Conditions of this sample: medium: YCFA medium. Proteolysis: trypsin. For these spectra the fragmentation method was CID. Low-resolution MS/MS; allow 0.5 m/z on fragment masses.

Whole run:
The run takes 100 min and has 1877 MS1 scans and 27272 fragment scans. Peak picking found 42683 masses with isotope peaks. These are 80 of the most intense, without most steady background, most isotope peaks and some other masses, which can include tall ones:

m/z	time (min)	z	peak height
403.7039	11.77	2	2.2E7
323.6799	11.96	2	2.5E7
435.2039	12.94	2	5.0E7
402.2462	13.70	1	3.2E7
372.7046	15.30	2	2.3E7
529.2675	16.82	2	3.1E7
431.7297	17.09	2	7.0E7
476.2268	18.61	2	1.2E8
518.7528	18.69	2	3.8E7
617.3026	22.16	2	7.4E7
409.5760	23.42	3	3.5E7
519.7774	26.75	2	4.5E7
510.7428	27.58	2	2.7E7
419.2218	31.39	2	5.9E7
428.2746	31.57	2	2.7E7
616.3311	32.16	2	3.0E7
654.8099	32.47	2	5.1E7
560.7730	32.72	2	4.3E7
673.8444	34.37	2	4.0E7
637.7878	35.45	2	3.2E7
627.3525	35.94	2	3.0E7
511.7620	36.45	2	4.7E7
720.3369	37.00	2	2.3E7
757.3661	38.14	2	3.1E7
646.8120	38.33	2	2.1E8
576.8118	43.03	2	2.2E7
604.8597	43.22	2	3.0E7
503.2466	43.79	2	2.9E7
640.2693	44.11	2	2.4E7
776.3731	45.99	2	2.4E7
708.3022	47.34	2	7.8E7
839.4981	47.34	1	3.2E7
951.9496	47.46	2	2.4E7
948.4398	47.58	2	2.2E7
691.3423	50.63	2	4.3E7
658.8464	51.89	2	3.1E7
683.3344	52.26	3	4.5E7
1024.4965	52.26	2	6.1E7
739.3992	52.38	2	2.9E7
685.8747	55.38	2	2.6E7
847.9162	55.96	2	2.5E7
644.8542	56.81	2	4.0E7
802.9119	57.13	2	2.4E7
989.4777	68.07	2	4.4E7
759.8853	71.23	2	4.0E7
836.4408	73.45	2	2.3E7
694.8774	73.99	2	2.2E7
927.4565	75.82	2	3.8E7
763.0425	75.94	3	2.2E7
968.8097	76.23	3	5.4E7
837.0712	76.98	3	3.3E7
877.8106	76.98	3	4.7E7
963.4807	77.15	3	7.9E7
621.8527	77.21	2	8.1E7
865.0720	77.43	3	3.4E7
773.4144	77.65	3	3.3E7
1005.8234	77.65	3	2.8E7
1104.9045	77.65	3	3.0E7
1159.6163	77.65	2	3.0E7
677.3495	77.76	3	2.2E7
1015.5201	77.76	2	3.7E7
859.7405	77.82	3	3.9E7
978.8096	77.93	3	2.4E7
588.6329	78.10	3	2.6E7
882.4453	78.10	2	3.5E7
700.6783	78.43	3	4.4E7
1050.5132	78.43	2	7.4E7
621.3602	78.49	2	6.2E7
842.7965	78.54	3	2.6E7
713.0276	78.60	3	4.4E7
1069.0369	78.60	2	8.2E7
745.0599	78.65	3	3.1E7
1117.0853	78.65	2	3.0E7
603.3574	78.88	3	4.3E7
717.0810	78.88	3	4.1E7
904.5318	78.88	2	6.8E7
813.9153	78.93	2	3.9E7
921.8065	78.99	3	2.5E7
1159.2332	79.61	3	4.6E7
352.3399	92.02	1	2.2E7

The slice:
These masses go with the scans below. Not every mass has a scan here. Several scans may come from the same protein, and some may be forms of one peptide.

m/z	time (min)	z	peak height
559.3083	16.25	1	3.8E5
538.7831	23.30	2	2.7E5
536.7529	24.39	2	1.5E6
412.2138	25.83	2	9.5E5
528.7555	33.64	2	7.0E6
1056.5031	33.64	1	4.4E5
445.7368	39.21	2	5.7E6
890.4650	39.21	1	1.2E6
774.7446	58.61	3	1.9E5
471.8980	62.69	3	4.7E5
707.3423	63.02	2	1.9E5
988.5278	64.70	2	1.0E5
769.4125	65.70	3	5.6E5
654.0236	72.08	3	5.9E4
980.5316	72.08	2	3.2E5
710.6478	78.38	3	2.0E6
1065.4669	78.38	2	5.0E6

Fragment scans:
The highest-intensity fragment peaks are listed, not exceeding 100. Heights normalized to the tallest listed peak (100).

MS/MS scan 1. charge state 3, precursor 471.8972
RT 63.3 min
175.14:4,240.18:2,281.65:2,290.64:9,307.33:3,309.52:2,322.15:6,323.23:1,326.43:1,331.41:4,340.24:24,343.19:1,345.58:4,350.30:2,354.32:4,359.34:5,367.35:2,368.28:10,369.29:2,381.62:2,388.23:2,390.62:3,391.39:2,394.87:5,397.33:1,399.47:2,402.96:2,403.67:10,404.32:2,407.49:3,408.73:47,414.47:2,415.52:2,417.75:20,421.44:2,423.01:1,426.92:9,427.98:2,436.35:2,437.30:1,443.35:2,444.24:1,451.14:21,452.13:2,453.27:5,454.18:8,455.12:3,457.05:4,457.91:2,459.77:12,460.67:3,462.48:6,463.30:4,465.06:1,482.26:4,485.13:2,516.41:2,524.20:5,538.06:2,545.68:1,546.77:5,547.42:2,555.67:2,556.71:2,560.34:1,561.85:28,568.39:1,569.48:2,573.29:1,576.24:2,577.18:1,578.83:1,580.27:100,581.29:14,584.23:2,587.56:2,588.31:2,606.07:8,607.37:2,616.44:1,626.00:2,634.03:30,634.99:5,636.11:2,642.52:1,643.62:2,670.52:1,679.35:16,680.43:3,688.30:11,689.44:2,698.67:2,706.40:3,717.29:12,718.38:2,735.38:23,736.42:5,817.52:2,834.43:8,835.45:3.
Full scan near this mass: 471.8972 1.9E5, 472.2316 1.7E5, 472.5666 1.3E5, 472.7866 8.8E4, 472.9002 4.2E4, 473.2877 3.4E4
Interpretation: KFGDWTVEEFR, probability 99%
Protein: Phosphoglucomutase (SAMN02745229_04039, A0A1M6G7G0, Butyrivibrio fibrisolvens)
Fragment matches: 175.14 y1, 290.64 y4 2+, 322.15 y2, 340.24 y5 2+, 368.28 b6 2+, 408.73 b7-H2O 2+, 417.75 b7 2+, 451.14 y3, 452.13 y3 iso1, 482.26 b8 2+, 546.77 b9 2+, 580.27 y4, 581.29 y4 iso1, 679.35 y5, 680.43 y5 iso1, 717.29 b6-H2O, 718.38 b6-H2O iso1, 735.38 b6, 736.42 b6 iso1, 834.43 b7, 835.45 b7 iso1

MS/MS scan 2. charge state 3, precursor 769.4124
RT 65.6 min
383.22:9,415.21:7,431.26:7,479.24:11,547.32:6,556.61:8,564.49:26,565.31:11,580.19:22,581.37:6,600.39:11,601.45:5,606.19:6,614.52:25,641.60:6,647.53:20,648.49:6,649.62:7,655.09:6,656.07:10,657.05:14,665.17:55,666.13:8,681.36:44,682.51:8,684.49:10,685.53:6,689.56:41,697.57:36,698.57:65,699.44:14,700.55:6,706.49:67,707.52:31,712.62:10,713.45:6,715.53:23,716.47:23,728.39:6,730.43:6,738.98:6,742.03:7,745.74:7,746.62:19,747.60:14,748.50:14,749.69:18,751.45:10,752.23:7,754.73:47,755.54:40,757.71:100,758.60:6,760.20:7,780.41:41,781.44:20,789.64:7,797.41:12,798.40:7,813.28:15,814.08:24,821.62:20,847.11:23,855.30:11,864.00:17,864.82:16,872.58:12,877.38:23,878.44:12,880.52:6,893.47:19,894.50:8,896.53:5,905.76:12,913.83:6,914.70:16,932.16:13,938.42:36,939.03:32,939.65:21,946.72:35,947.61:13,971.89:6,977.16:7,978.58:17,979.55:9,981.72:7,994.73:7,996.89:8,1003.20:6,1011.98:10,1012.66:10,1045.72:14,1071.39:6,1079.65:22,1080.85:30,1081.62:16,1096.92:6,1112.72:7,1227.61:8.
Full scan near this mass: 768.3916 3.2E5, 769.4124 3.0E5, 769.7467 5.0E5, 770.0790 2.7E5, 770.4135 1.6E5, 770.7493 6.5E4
Interpretation: LGLMPERPAFVTTIVTTNM(ox)AK, probability 85% / LGLM(ox)PERPAFVTTIVTTNMAK, probability 15%
Protein: Phosphoglucomutase (SAMN02745229_04039, A0A1M6G7G0, Butyrivibrio fibrisolvens)
Fragment matches, taking the likeliest candidate: 415.21 b4, 479.24 y4, 580.19 y5, 581.37 y5 iso1, 657.05 b12 2+, 681.36 y6, 682.51 y6 iso1, 780.41 y7, 781.44 y7 iso1, 797.41 b7, 798.40 b7 iso1, 864.00 b16 2+, 877.38 b8-NH3, 878.44 b8-NH3 iso1, 893.47 y8, 914.70 b17 2+, 946.72 y17 2+, 994.73 y9, 1011.98 y18 2+, 1080.85 b20 2+, 1112.72 b10

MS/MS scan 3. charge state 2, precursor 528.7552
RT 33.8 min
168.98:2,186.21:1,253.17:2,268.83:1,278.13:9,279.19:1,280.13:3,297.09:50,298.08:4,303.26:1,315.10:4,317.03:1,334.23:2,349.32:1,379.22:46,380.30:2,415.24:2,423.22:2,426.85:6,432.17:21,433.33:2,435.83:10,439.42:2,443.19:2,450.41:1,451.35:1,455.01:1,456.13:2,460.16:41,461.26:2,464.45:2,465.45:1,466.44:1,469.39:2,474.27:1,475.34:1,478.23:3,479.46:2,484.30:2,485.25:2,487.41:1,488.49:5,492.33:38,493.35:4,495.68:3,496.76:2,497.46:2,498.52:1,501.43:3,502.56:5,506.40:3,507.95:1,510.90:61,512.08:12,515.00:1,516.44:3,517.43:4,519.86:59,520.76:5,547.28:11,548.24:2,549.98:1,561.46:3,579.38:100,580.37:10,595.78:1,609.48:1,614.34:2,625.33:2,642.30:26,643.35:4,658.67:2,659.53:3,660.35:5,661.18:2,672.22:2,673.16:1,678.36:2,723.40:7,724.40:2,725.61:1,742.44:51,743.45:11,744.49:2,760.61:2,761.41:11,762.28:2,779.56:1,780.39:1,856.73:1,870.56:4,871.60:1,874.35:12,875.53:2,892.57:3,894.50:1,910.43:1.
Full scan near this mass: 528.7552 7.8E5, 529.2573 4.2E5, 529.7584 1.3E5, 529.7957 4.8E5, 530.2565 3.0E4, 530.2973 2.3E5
Interpretation: EGQYSITMK, probability 99%
Protein: Phosphoglucomutase (SAMN02745229_04039, A0A1M6G7G0, Butyrivibrio fibrisolvens)
Fragment matches: 278.13 y2, 297.09 b3-H2O, 315.10 b3, 379.22 y3, 380.30 y3 iso1, 435.83 y7 2+, 460.16 b4-H2O, 478.23 b4, 492.33 y4, 493.35 y4 iso1, 519.86 precursor-H2O 2+, 547.28 b5-H2O, 579.38 y5, 580.37 y5 iso1, 660.35 b6-H2O, 661.18 b6-H2O iso1, 742.44 y6, 743.45 y6 iso1, 761.41 b7-H2O, 762.28 b7-H2O iso1, 870.56 y7, 871.60 y7 iso1, 892.57 b8-H2O

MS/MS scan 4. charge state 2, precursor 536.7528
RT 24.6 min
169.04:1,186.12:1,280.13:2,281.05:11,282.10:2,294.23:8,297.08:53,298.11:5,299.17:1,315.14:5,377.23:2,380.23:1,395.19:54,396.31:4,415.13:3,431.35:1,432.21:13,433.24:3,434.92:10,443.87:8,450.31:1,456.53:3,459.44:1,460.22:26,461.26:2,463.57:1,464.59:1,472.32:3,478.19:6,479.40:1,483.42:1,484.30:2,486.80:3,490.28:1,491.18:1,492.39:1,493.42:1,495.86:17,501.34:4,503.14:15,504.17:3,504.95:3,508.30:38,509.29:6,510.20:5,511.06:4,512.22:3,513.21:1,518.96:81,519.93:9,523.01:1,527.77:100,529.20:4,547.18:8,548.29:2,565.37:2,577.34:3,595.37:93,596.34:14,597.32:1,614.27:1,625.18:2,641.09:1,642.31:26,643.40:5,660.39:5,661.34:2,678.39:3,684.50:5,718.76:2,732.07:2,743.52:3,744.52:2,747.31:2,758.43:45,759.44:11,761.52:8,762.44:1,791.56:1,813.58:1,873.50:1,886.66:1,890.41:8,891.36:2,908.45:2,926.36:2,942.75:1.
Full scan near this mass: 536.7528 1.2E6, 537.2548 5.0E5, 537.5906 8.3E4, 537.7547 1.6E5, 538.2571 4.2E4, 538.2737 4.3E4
Relative to scan 3, this peptide measures about 16.00 Da heavier. Shared peaks include that scan's b3 and b4. Moved by the same mass: that scan's y2 to 294.23, y3 to 395.19, y4 to 508.30, y5 to 595.37, y6 to 758.43.
Interpretation: EGQYSITM(ox)K, probability 99%
Protein: Phosphoglucomutase (SAMN02745229_04039, A0A1M6G7G0, Butyrivibrio fibrisolvens)
Fragment matches: 294.23 y2, 297.08 b3-H2O, 315.14 b3, 395.19 y3, 396.31 y3 iso1, 434.92 y7-H2O 2+, 443.87 y7 2+, 460.22 b4-H2O, 472.32 y8 2+, 478.19 b4, 508.30 y4, 509.29 y4 iso1, 527.77 precursor-H2O 2+, 547.18 b5-H2O, 577.34 y5-H2O, 595.37 y5, 596.34 y5 iso1, 660.39 b6-H2O, 678.39 b6, 758.43 y6, 759.44 y6 iso1, 761.52 b7-H2O, 908.45 b8-H2O

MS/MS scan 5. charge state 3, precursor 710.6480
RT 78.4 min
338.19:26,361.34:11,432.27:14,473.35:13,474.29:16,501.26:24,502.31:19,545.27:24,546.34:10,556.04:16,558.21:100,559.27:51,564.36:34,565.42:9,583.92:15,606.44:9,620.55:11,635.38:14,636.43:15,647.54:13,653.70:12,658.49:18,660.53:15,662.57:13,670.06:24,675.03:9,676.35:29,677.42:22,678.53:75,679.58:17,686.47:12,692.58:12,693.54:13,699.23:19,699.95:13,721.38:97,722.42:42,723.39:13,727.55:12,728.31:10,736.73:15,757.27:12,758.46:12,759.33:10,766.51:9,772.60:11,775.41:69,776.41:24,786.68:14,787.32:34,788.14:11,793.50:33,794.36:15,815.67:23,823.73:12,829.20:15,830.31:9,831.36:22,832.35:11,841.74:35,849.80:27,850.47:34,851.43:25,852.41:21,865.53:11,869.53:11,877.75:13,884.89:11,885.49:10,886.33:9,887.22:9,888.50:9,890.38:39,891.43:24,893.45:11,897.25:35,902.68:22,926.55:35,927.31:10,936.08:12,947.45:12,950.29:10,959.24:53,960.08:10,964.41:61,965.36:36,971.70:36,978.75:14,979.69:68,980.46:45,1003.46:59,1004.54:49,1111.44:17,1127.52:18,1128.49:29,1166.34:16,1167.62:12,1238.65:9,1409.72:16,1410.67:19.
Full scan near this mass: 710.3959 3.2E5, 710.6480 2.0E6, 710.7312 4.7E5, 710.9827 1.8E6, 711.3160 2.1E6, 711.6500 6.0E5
Interpretation: TAWDAMVDIYNEYGYYR, probability 99%
Protein: Phosphoglucomutase (SAMN02745229_04039, A0A1M6G7G0, Butyrivibrio fibrisolvens)
Fragment matches: 338.19 y2, 361.34 y5 2+, 474.29 b4, 501.26 y3, 545.27 b5, 546.34 b5 iso1, 558.21 y4, 564.36 y8 2+, 583.92 b10 2+, 676.35 b6, 678.53 y10 2+, 721.38 y5, 722.42 y5 iso1, 775.41 b7, 776.41 b7 iso1, 787.32 b13 2+, 793.50 y12 2+, 815.67 b14 2+, 829.20 y13 2+, 850.47 y6, 890.38 b8, 891.43 b8 iso1, 897.25 b15 2+, 947.45 y7-NH3, 964.41 y7, 965.36 y7 iso1, 979.69 y15 2+, 1003.46 b9, 1127.52 y8, 1409.72 b12

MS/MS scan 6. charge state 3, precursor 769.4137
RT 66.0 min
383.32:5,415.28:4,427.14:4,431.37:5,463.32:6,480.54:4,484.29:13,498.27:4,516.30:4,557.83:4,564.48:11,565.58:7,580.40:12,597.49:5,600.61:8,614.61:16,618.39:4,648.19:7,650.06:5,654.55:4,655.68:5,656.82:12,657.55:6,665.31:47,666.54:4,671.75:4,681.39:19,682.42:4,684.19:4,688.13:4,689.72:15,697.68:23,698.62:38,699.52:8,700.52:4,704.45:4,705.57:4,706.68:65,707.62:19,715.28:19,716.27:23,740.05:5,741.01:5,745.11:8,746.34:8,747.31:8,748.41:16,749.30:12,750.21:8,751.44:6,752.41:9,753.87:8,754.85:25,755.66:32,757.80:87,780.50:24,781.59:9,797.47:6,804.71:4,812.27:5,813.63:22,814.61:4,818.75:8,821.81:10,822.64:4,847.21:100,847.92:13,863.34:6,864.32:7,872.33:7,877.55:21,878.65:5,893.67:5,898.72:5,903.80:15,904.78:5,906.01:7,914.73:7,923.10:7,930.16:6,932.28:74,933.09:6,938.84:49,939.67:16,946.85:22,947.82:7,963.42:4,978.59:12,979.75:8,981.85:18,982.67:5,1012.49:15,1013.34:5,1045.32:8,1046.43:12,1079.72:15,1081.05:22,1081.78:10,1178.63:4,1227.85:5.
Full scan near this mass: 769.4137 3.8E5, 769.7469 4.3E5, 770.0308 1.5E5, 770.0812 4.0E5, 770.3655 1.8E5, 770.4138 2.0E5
Interpretation: LGLM(ox)PERPAFVTTIVTTNMAK, probability 99%
Protein: Phosphoglucomutase (SAMN02745229_04039, A0A1M6G7G0, Butyrivibrio fibrisolvens)
Fragment matches: 431.37 b4, 463.32 y4, 564.48 y5, 614.61 b11 2+, 657.55 b6, 665.31 y6 or b12 2+, 706.68 b13-H2O 2+, 813.63 b7, 814.61 b7 iso1, 821.81 b15 2+, 877.55 y8, 878.65 y8 iso1, 938.84 y17 2+, 978.59 y9, 1012.49 y18 2+, 1079.72 y10, 1081.05 b20 2+, 1178.63 y11, 1227.85 b11

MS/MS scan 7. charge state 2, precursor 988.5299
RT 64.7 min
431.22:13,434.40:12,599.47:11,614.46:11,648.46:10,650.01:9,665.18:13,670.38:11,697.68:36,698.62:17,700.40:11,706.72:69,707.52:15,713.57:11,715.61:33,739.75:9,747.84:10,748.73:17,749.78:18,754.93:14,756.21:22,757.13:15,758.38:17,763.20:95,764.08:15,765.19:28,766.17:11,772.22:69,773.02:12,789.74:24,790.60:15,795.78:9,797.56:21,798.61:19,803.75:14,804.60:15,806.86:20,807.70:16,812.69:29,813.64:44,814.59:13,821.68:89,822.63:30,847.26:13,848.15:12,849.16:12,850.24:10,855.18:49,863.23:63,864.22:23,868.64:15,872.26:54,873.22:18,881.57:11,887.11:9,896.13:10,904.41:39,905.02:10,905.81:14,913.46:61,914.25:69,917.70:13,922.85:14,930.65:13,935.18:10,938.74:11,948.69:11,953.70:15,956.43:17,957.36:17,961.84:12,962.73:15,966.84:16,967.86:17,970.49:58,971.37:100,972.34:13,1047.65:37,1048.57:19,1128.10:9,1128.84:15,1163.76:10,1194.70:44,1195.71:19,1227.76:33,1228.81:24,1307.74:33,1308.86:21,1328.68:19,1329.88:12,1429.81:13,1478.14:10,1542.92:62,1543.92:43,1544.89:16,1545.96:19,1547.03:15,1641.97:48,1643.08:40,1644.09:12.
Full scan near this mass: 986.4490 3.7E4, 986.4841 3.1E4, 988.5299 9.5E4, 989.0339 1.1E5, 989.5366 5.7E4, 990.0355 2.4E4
Relative to scan 6, this peptide measures about 330.17 Da lighter. The peaks in common include scan 6's b4, b7, b11 and b15 2+. Shifted by that mass, divided by the ion's charge: scan 6's y9 to 648.46 (y6 here), y18 2+ to 847.26 (y15 2+ here).
Interpretation: LGLM(ox)PERPAFVTTIVTTN, probability 99%
Protein: Phosphoglucomutase (SAMN02745229_04039, A0A1M6G7G0, Butyrivibrio fibrisolvens)
Fragment matches: 431.22 b4, 434.40 y4, 648.46 y6, 715.61 b13 2+, 772.22 b14 2+, 813.64 b7, 814.59 b7 iso1, 821.68 b15 2+, 847.26 y15 2+, 872.26 b16 2+, 1128.84 b10, 1163.76 y11, 1227.76 b11, 1228.81 b11 iso1, 1328.68 b12, 1329.88 b12 iso1, 1429.81 b13, 1542.92 b14, 1543.92 b14 iso1, 1545.96 y14, 1547.03 y14 iso1, 1641.97 b15, 1643.08 b15 iso1

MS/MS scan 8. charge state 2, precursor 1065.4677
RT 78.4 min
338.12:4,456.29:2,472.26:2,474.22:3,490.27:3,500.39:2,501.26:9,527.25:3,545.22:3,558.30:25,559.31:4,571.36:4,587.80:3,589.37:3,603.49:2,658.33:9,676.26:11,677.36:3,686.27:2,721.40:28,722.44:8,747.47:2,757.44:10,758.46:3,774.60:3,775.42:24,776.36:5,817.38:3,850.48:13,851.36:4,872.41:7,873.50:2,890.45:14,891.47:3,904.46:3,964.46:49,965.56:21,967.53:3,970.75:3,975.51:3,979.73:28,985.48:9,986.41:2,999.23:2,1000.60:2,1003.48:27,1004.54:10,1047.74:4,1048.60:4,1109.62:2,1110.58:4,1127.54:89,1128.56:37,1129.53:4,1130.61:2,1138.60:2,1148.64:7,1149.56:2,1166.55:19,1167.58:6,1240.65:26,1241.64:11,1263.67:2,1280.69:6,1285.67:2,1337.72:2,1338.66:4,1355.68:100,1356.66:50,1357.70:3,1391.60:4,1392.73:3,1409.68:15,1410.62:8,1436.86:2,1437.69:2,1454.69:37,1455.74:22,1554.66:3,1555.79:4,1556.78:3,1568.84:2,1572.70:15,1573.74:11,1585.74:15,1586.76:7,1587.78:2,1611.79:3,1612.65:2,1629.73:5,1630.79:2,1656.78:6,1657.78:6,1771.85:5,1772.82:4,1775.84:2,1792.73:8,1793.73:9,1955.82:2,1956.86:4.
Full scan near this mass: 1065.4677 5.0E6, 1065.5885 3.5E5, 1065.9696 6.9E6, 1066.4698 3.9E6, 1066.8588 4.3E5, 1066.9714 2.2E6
Same neutral mass as scan 5, in a different charge state and at about the same time. The peaks in common include that scan's y2, y3, y4, y5, y6, y7, y8 and y15 2+.
Interpretation: TAWDAMVDIYNEYGYYR, probability 99%
Protein: Phosphoglucomutase (SAMN02745229_04039, A0A1M6G7G0, Butyrivibrio fibrisolvens)
Fragment matches: 338.12 y2, 456.29 b4-H2O, 474.22 b4, 501.26 y3, 527.25 b5-H2O, 545.22 b5, 558.30 y4, 559.31 y4 iso1, 658.33 b6-H2O, 676.26 b6, 677.36 b6 iso1, 721.40 y5, 722.44 y5 iso1, 747.47 a7, 757.44 b7-H2O, 758.46 b7-H2O iso1, 775.42 b7, 776.36 b7 iso1, 850.48 y6, 851.36 y6 iso1, 872.41 b8-H2O, 873.50 b8-H2O iso1, 890.45 b8, 891.47 b8 iso1, 964.46 y7, 965.56 y7 iso1, 975.51 a9, 979.73 y15 2+, 985.48 b9-H2O, 986.41 b9-H2O iso1, 1003.48 b9, 1004.54 b9 iso1, 1110.58 y8-NH3, 1127.54 y8, 1128.56 y8 iso1, 1138.60 a10, 1148.64 b10-H2O, 1166.55 b10, 1167.58 b10 iso1, 1240.65 y9, 1241.64 y9 iso1, 1263.67 b11-NH3, 1280.69 b11, 1337.72 y10-H2O, 1338.66 y10-NH3, 1355.68 y10, 1356.66 y10 iso1, 1391.60 b12-H2O, 1409.68 b12, 1410.62 b12 iso1, 1454.69 y11, 1455.74 y11 iso1, 1554.66 b13-H2O, 1555.79 b13-NH3, 1556.78 b13-NH3 iso1, 1572.70 b13, 1573.74 b13 iso1, 1585.74 y12, 1586.76 y12 iso1, 1611.79 b14-H2O, 1629.73 b14, 1630.79 b14 iso1, 1656.78 y13, 1657.78 y13 iso1, 1771.85 y14, 1772.82 y14 iso1, 1775.84 b15-NH3, 1792.73 b15, 1793.73 b15 iso1, 1955.82 b16

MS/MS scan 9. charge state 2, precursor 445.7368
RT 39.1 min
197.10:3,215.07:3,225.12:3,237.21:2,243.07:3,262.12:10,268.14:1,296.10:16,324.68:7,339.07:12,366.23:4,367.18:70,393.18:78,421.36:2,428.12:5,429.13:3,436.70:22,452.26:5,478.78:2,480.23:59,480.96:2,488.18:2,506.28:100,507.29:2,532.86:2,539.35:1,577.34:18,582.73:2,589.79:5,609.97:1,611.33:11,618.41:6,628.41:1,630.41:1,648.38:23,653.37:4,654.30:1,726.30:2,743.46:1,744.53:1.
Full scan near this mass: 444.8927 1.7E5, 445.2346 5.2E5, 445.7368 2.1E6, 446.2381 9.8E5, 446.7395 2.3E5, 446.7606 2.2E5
Interpretation: EIAALMDK, probability 98%
Protein: Phosphoglucomutase (SAMN02745229_04039, A0A1M6G7G0, Butyrivibrio fibrisolvens)
Fragment matches: 215.07 a2, 225.12 b2-H2O, 243.07 b2, 262.12 y2, 296.10 b3-H2O, 324.68 y6 2+, 367.18 b4-H2O, 393.18 y3, 436.70 precursor-H2O 2+, 480.23 b5-H2O, 506.28 y4, 507.29 y4 iso1, 577.34 y5, 611.33 b6-H2O, 648.38 y6

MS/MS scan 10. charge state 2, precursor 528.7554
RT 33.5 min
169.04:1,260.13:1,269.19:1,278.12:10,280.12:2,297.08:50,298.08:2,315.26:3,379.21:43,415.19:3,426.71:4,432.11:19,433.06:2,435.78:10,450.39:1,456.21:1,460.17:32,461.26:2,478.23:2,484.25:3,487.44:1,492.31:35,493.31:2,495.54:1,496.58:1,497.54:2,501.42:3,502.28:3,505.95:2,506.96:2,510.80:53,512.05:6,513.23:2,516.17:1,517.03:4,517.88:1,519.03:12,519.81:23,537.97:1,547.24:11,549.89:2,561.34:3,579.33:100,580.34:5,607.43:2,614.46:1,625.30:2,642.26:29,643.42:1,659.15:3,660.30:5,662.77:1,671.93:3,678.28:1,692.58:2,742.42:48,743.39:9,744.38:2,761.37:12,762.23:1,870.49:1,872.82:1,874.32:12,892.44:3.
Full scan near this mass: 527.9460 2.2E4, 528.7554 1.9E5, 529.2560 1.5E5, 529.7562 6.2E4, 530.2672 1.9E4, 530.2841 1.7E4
The same precursor as scan 3 and at about the same time. The peaks in common include scan 3's b3, y2, y3, y4, y5, y6 and y7 2+.
Interpretation: EGQYSITMK, probability 99%
Protein: Phosphoglucomutase (SAMN02745229_04039, A0A1M6G7G0, Butyrivibrio fibrisolvens)
Fragment matches: 278.12 y2, 297.08 b3-H2O, 315.26 b3, 379.21 y3, 426.71 y7-H2O 2+, 435.78 y7 2+, 460.17 b4-H2O, 492.31 y4, 493.31 y4 iso1, 519.81 precursor-H2O 2+, 547.24 b5-H2O, 561.34 y5-H2O, 579.33 y5, 580.34 y5 iso1, 660.30 b6-H2O, 742.42 y6, 743.39 y6 iso1, 761.37 b7-H2O, 762.23 b7-H2O iso1, 892.44 b8-H2O

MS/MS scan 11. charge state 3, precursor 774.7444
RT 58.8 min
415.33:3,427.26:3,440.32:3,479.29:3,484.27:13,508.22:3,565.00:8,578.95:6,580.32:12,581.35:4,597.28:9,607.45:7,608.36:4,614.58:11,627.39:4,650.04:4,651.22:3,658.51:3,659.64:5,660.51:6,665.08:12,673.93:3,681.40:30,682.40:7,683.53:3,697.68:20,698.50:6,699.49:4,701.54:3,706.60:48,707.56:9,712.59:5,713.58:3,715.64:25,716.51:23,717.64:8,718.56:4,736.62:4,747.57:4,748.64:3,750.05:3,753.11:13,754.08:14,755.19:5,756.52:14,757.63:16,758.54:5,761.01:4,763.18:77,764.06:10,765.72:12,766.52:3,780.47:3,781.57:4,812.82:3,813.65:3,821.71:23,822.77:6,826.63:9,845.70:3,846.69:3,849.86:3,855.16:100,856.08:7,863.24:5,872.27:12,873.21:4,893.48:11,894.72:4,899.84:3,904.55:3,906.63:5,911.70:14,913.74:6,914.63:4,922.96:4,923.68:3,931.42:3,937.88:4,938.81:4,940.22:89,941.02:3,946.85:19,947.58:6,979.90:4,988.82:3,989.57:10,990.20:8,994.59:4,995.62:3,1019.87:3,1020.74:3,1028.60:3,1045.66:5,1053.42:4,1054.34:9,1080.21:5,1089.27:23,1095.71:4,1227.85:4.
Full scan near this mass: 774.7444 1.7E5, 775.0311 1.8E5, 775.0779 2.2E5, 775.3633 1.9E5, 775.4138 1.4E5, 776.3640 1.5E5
Compared with scan 6, the neutral mass is about 15.99 Da heavier. The peaks in common include scan 6's b11 2+ and b15 2+. Shifted by that mass: scan 6's y4 to 479.29, y5 to 580.32, y8 to 893.48, y9 to 994.59, y10 to 1095.71.
Interpretation: LGLM(ox)PERPAFVTTIVTTNM(ox)AK, probability 99%
Protein: Phosphoglucomutase (SAMN02745229_04039, A0A1M6G7G0, Butyrivibrio fibrisolvens)
Fragment matches: 479.29 y4, 580.32 y5, 581.35 y5 iso1, 614.58 b11 2+, 665.08 b12 2+, 681.40 y6, 682.40 y6 iso1, 706.60 b13-H2O 2+ or y13 2+, 715.64 b13 2+, 763.18 b14-H2O 2+, 780.47 y7, 821.71 b15 2+, 872.27 b16 2+, 893.48 y8, 946.85 y17 2+, 994.59 y9, 995.62 y9 iso1, 1095.71 y10

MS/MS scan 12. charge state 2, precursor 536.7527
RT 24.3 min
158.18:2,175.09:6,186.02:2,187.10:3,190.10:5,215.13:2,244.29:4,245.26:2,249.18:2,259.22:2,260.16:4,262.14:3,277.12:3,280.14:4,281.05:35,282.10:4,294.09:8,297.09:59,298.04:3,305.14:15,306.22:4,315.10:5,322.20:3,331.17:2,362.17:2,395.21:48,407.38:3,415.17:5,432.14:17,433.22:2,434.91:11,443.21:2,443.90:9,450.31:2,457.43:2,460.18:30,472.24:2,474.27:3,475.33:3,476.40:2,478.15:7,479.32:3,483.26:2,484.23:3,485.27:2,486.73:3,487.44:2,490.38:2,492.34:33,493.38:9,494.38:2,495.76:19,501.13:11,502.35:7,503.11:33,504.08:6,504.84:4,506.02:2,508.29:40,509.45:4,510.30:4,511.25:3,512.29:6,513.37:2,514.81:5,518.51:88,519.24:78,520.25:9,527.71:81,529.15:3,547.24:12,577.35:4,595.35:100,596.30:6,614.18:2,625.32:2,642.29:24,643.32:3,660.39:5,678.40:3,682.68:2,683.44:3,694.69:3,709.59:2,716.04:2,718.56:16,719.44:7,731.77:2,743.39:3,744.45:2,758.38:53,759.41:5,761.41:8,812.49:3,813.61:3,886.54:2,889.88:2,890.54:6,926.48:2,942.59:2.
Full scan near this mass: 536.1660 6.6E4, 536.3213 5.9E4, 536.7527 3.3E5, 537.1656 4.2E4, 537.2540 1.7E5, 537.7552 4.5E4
Same precursor as scan 4 and at about the same time. The peaks in common include scan 4's b4, b6, y2, y3, y4, y5, y6 and y7 2+.
Interpretation: EGQYSITM(ox)K, probability 99%
Protein: Phosphoglucomutase (SAMN02745229_04039, A0A1M6G7G0, Butyrivibrio fibrisolvens)
Fragment matches: 187.10 b2, 277.12 y2-NH3, 294.09 y2, 297.09 b3-H2O, 315.10 b3, 395.21 y3, 434.91 y7-H2O 2+, 443.90 y7 2+, 460.18 b4-H2O, 478.15 b4, 479.32 b4 iso1, 508.29 y4, 509.45 y4 iso1, 527.71 precursor-H2O 2+, 547.24 b5-H2O, 577.35 y5-H2O, 595.35 y5, 596.30 y5 iso1, 660.39 b6-H2O, 678.40 b6, 758.38 y6, 759.41 y6 iso1, 761.41 b7-H2O

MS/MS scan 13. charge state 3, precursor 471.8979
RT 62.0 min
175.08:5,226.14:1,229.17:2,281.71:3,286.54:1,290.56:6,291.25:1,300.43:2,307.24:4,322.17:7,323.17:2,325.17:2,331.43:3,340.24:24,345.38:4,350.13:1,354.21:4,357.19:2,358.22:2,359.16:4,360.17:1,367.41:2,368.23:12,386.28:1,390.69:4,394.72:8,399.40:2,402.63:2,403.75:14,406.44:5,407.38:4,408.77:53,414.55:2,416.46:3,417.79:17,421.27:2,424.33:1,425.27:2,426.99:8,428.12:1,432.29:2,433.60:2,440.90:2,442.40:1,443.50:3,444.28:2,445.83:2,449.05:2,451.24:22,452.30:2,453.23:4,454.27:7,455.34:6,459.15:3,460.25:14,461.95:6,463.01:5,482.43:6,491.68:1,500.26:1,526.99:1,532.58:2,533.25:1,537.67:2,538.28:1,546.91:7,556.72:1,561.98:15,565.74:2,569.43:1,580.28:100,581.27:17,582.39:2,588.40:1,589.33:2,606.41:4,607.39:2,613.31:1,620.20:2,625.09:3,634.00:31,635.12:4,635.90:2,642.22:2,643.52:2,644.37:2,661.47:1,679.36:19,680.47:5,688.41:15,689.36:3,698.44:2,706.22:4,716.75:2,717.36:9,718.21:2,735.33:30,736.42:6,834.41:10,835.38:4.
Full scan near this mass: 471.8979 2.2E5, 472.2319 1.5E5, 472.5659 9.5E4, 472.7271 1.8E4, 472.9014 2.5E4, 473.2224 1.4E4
The same precursor as scan 1. The peaks in common include that scan's b8 2+, b9 2+, y1, y2, y3, y4, y5 and y5 2+.
Interpretation: KFGDWTVEEFR, probability 99%
Protein: Phosphoglucomutase (SAMN02745229_04039, A0A1M6G7G0, Butyrivibrio fibrisolvens)
Fragment matches: 175.08 y1, 322.17 y2, 340.24 y5 2+, 368.23 b6 2+, 390.69 y6 2+, 408.77 b7-H2O 2+, 417.79 b7 2+, 451.24 y3, 452.30 y3 iso1, 482.43 b8 2+, 546.91 b9 2+, 580.28 y4, 581.27 y4 iso1, 679.36 y5, 680.47 y5 iso1, 717.36 b6-H2O, 718.21 b6-H2O iso1, 735.33 b6, 736.42 b6 iso1, 834.41 b7, 835.38 b7 iso1

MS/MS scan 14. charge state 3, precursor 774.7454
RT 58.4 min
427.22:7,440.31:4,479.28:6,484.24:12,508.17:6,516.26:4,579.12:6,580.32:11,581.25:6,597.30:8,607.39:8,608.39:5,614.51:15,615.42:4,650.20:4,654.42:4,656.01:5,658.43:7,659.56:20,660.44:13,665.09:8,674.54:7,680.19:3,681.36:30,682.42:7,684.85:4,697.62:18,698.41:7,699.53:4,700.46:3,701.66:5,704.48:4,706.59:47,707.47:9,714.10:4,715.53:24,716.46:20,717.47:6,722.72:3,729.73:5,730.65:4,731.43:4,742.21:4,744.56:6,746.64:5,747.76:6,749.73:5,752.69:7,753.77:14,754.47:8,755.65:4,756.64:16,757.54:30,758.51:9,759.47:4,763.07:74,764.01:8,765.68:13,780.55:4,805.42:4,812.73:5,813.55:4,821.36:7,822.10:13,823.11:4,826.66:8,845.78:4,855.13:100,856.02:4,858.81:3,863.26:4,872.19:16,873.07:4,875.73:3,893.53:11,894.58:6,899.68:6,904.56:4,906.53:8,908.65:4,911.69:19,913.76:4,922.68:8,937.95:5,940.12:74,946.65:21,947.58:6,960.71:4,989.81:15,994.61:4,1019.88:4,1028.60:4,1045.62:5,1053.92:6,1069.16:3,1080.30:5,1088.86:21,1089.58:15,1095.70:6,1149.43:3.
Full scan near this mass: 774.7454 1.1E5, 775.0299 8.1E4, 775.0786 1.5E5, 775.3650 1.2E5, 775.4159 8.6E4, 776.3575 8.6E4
Same precursor as scan 11 and at about the same time. Shared peaks include that scan's y4, y5, y6, y7, y8, y9, y10 and y17 2+.
Interpretation: LGLM(ox)PERPAFVTTIVTTNM(ox)AK, probability 99%
Protein: Phosphoglucomutase (SAMN02745229_04039, A0A1M6G7G0, Butyrivibrio fibrisolvens)
Fragment matches: 479.28 y4, 580.32 y5, 581.25 y5 iso1, 614.51 b11 2+, 665.09 b12 2+, 681.36 y6, 682.42 y6 iso1, 706.59 b13-H2O 2+ or y13 2+, 715.53 b13 2+, 763.07 b14-H2O 2+, 780.55 y7, 872.19 b16 2+, 893.53 y8, 894.58 y8 iso1, 946.65 y17 2+, 994.61 y9, 1088.86 b20 2+, 1095.70 y10

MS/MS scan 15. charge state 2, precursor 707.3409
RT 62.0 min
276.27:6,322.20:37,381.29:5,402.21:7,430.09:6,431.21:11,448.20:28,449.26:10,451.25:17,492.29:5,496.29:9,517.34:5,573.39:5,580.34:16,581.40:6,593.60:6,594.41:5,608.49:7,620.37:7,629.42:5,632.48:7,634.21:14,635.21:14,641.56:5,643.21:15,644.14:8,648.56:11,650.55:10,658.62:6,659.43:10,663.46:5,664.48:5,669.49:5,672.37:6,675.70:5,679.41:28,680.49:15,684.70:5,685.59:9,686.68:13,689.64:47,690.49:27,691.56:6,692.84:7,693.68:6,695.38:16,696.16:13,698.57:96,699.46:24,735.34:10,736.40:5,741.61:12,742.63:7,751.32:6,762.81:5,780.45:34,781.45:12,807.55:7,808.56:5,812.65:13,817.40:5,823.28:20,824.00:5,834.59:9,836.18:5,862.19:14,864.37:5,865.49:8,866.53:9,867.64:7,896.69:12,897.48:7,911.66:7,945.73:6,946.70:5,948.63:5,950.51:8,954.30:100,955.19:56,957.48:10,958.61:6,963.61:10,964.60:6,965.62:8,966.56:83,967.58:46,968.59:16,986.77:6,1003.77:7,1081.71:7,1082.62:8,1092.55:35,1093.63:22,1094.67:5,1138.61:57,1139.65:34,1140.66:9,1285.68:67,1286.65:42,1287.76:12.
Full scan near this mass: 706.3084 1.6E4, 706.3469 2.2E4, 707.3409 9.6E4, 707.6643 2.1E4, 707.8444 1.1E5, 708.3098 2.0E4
Same neutral mass as scan 1, at another charge. Shared peaks include that scan's b6, b7, y2, y3, y4 and y5.
Interpretation: KFGDWTVEEFR, probability 99%
Protein: Phosphoglucomutase (SAMN02745229_04039, A0A1M6G7G0, Butyrivibrio fibrisolvens)
Fragment matches: 276.27 b2, 322.20 y2, 431.21 b4-NH3, 448.20 b4, 449.26 b4 iso1, 451.25 y3, 580.34 y4, 581.40 y4 iso1, 679.41 y5, 680.49 y5 iso1, 698.57 precursor-H2O 2+, 735.34 b6, 736.40 b6 iso1, 780.45 y6, 781.45 y6 iso1, 817.40 b7-NH3, 834.59 b7, 963.61 b8, 964.60 b8 iso1, 966.56 y7, 967.58 y7 iso1, 1092.55 b9, 1093.63 b9 iso1, 1138.61 y9, 1139.65 y9 iso1, 1285.68 y10, 1286.65 y10 iso1

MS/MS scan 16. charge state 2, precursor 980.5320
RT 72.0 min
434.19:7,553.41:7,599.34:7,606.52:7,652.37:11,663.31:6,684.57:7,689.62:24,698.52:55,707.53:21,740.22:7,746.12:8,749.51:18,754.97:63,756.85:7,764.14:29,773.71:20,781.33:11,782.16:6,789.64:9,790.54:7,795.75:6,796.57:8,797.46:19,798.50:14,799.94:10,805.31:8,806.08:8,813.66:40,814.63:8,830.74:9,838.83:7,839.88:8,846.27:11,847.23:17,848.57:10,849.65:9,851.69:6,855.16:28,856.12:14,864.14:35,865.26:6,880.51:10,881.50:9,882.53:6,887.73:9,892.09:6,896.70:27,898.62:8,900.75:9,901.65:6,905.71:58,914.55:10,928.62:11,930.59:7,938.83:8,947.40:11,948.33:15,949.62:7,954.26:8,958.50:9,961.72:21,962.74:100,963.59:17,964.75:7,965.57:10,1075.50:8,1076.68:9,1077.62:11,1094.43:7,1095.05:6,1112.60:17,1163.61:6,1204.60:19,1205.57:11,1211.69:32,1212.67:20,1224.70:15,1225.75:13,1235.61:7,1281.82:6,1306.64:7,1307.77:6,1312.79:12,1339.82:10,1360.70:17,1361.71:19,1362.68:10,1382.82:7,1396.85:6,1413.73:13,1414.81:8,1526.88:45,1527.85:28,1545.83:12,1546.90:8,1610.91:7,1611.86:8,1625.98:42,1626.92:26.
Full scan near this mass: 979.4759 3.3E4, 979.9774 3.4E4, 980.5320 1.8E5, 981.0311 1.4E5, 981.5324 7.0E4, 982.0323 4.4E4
Against scan 7, the neutral mass is about 16.00 Da lighter. The peaks in common include scan 7's y4, y11 and y14. Moved by the same mass: that scan's b7 to 797.46, b10 to 1112.60, b11 to 1211.69, b12 to 1312.79, b13 to 1413.73.
Interpretation: LGLMPERPAFVTTIVTTN, probability 99%
Protein: Phosphoglucomutase (SAMN02745229_04039, A0A1M6G7G0, Butyrivibrio fibrisolvens)
Fragment matches: 434.19 y4, 698.52 b13-H2O 2+, 707.53 b13 2+, 749.51 y7, 773.71 y14 2+, 797.46 b7, 813.66 b15 2+, 848.57 y8, 864.14 b16 2+, 905.71 b17-H2O 2+, 965.57 b9, 1112.60 b10, 1163.61 y11, 1211.69 b11, 1212.67 b11 iso1, 1312.79 b12, 1396.85 b13-NH3, 1413.73 b13, 1414.81 b13 iso1, 1526.88 b14, 1545.83 y14, 1546.90 y14 iso1, 1625.98 b15, 1626.92 b15 iso1

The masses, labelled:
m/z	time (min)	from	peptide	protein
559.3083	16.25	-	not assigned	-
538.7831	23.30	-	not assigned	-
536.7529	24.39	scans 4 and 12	EGQYSITM(ox)K	Phosphoglucomutase (A0A1M6G7G0)
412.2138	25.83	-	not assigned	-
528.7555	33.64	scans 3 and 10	EGQYSITMK	Phosphoglucomutase (A0A1M6G7G0)
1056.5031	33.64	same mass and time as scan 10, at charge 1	EGQYSITMK	Phosphoglucomutase (A0A1M6G7G0)
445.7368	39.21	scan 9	EIAALMDK	Phosphoglucomutase (A0A1M6G7G0)
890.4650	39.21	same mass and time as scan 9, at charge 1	EIAALMDK	Phosphoglucomutase (A0A1M6G7G0)
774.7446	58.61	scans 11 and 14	LGLM(ox)PERPAFVTTIVTTNM(ox)AK	Phosphoglucomutase (A0A1M6G7G0)
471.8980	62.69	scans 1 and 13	KFGDWTVEEFR	Phosphoglucomutase (A0A1M6G7G0)
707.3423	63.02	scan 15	KFGDWTVEEFR	Phosphoglucomutase (A0A1M6G7G0)
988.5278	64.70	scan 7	LGLM(ox)PERPAFVTTIVTTN	Phosphoglucomutase (A0A1M6G7G0)
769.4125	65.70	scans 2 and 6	LGLM(ox)PERPAFVTTIVTTNMAK	Phosphoglucomutase (A0A1M6G7G0)
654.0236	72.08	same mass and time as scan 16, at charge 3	LGLMPERPAFVTTIVTTN	Phosphoglucomutase (A0A1M6G7G0)
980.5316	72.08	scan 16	LGLMPERPAFVTTIVTTN	Phosphoglucomutase (A0A1M6G7G0)
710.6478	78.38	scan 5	TAWDAMVDIYNEYGYYR	Phosphoglucomutase (A0A1M6G7G0)
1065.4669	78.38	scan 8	TAWDAMVDIYNEYGYYR	Phosphoglucomutase (A0A1M6G7G0)

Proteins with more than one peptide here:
- Scans 1, 2, 3, 4, 5, 6, 7, 8, 9, 10, 11, 12, 13, 14, 15 and 16: 6 peptides of Phosphoglucomutase (SAMN02745229_04039, A0A1M6G7G0, Butyrivibrio fibrisolvens). These scans cover residues 348-368, 445-470, 477-484 and 492-502 of its 580 residues.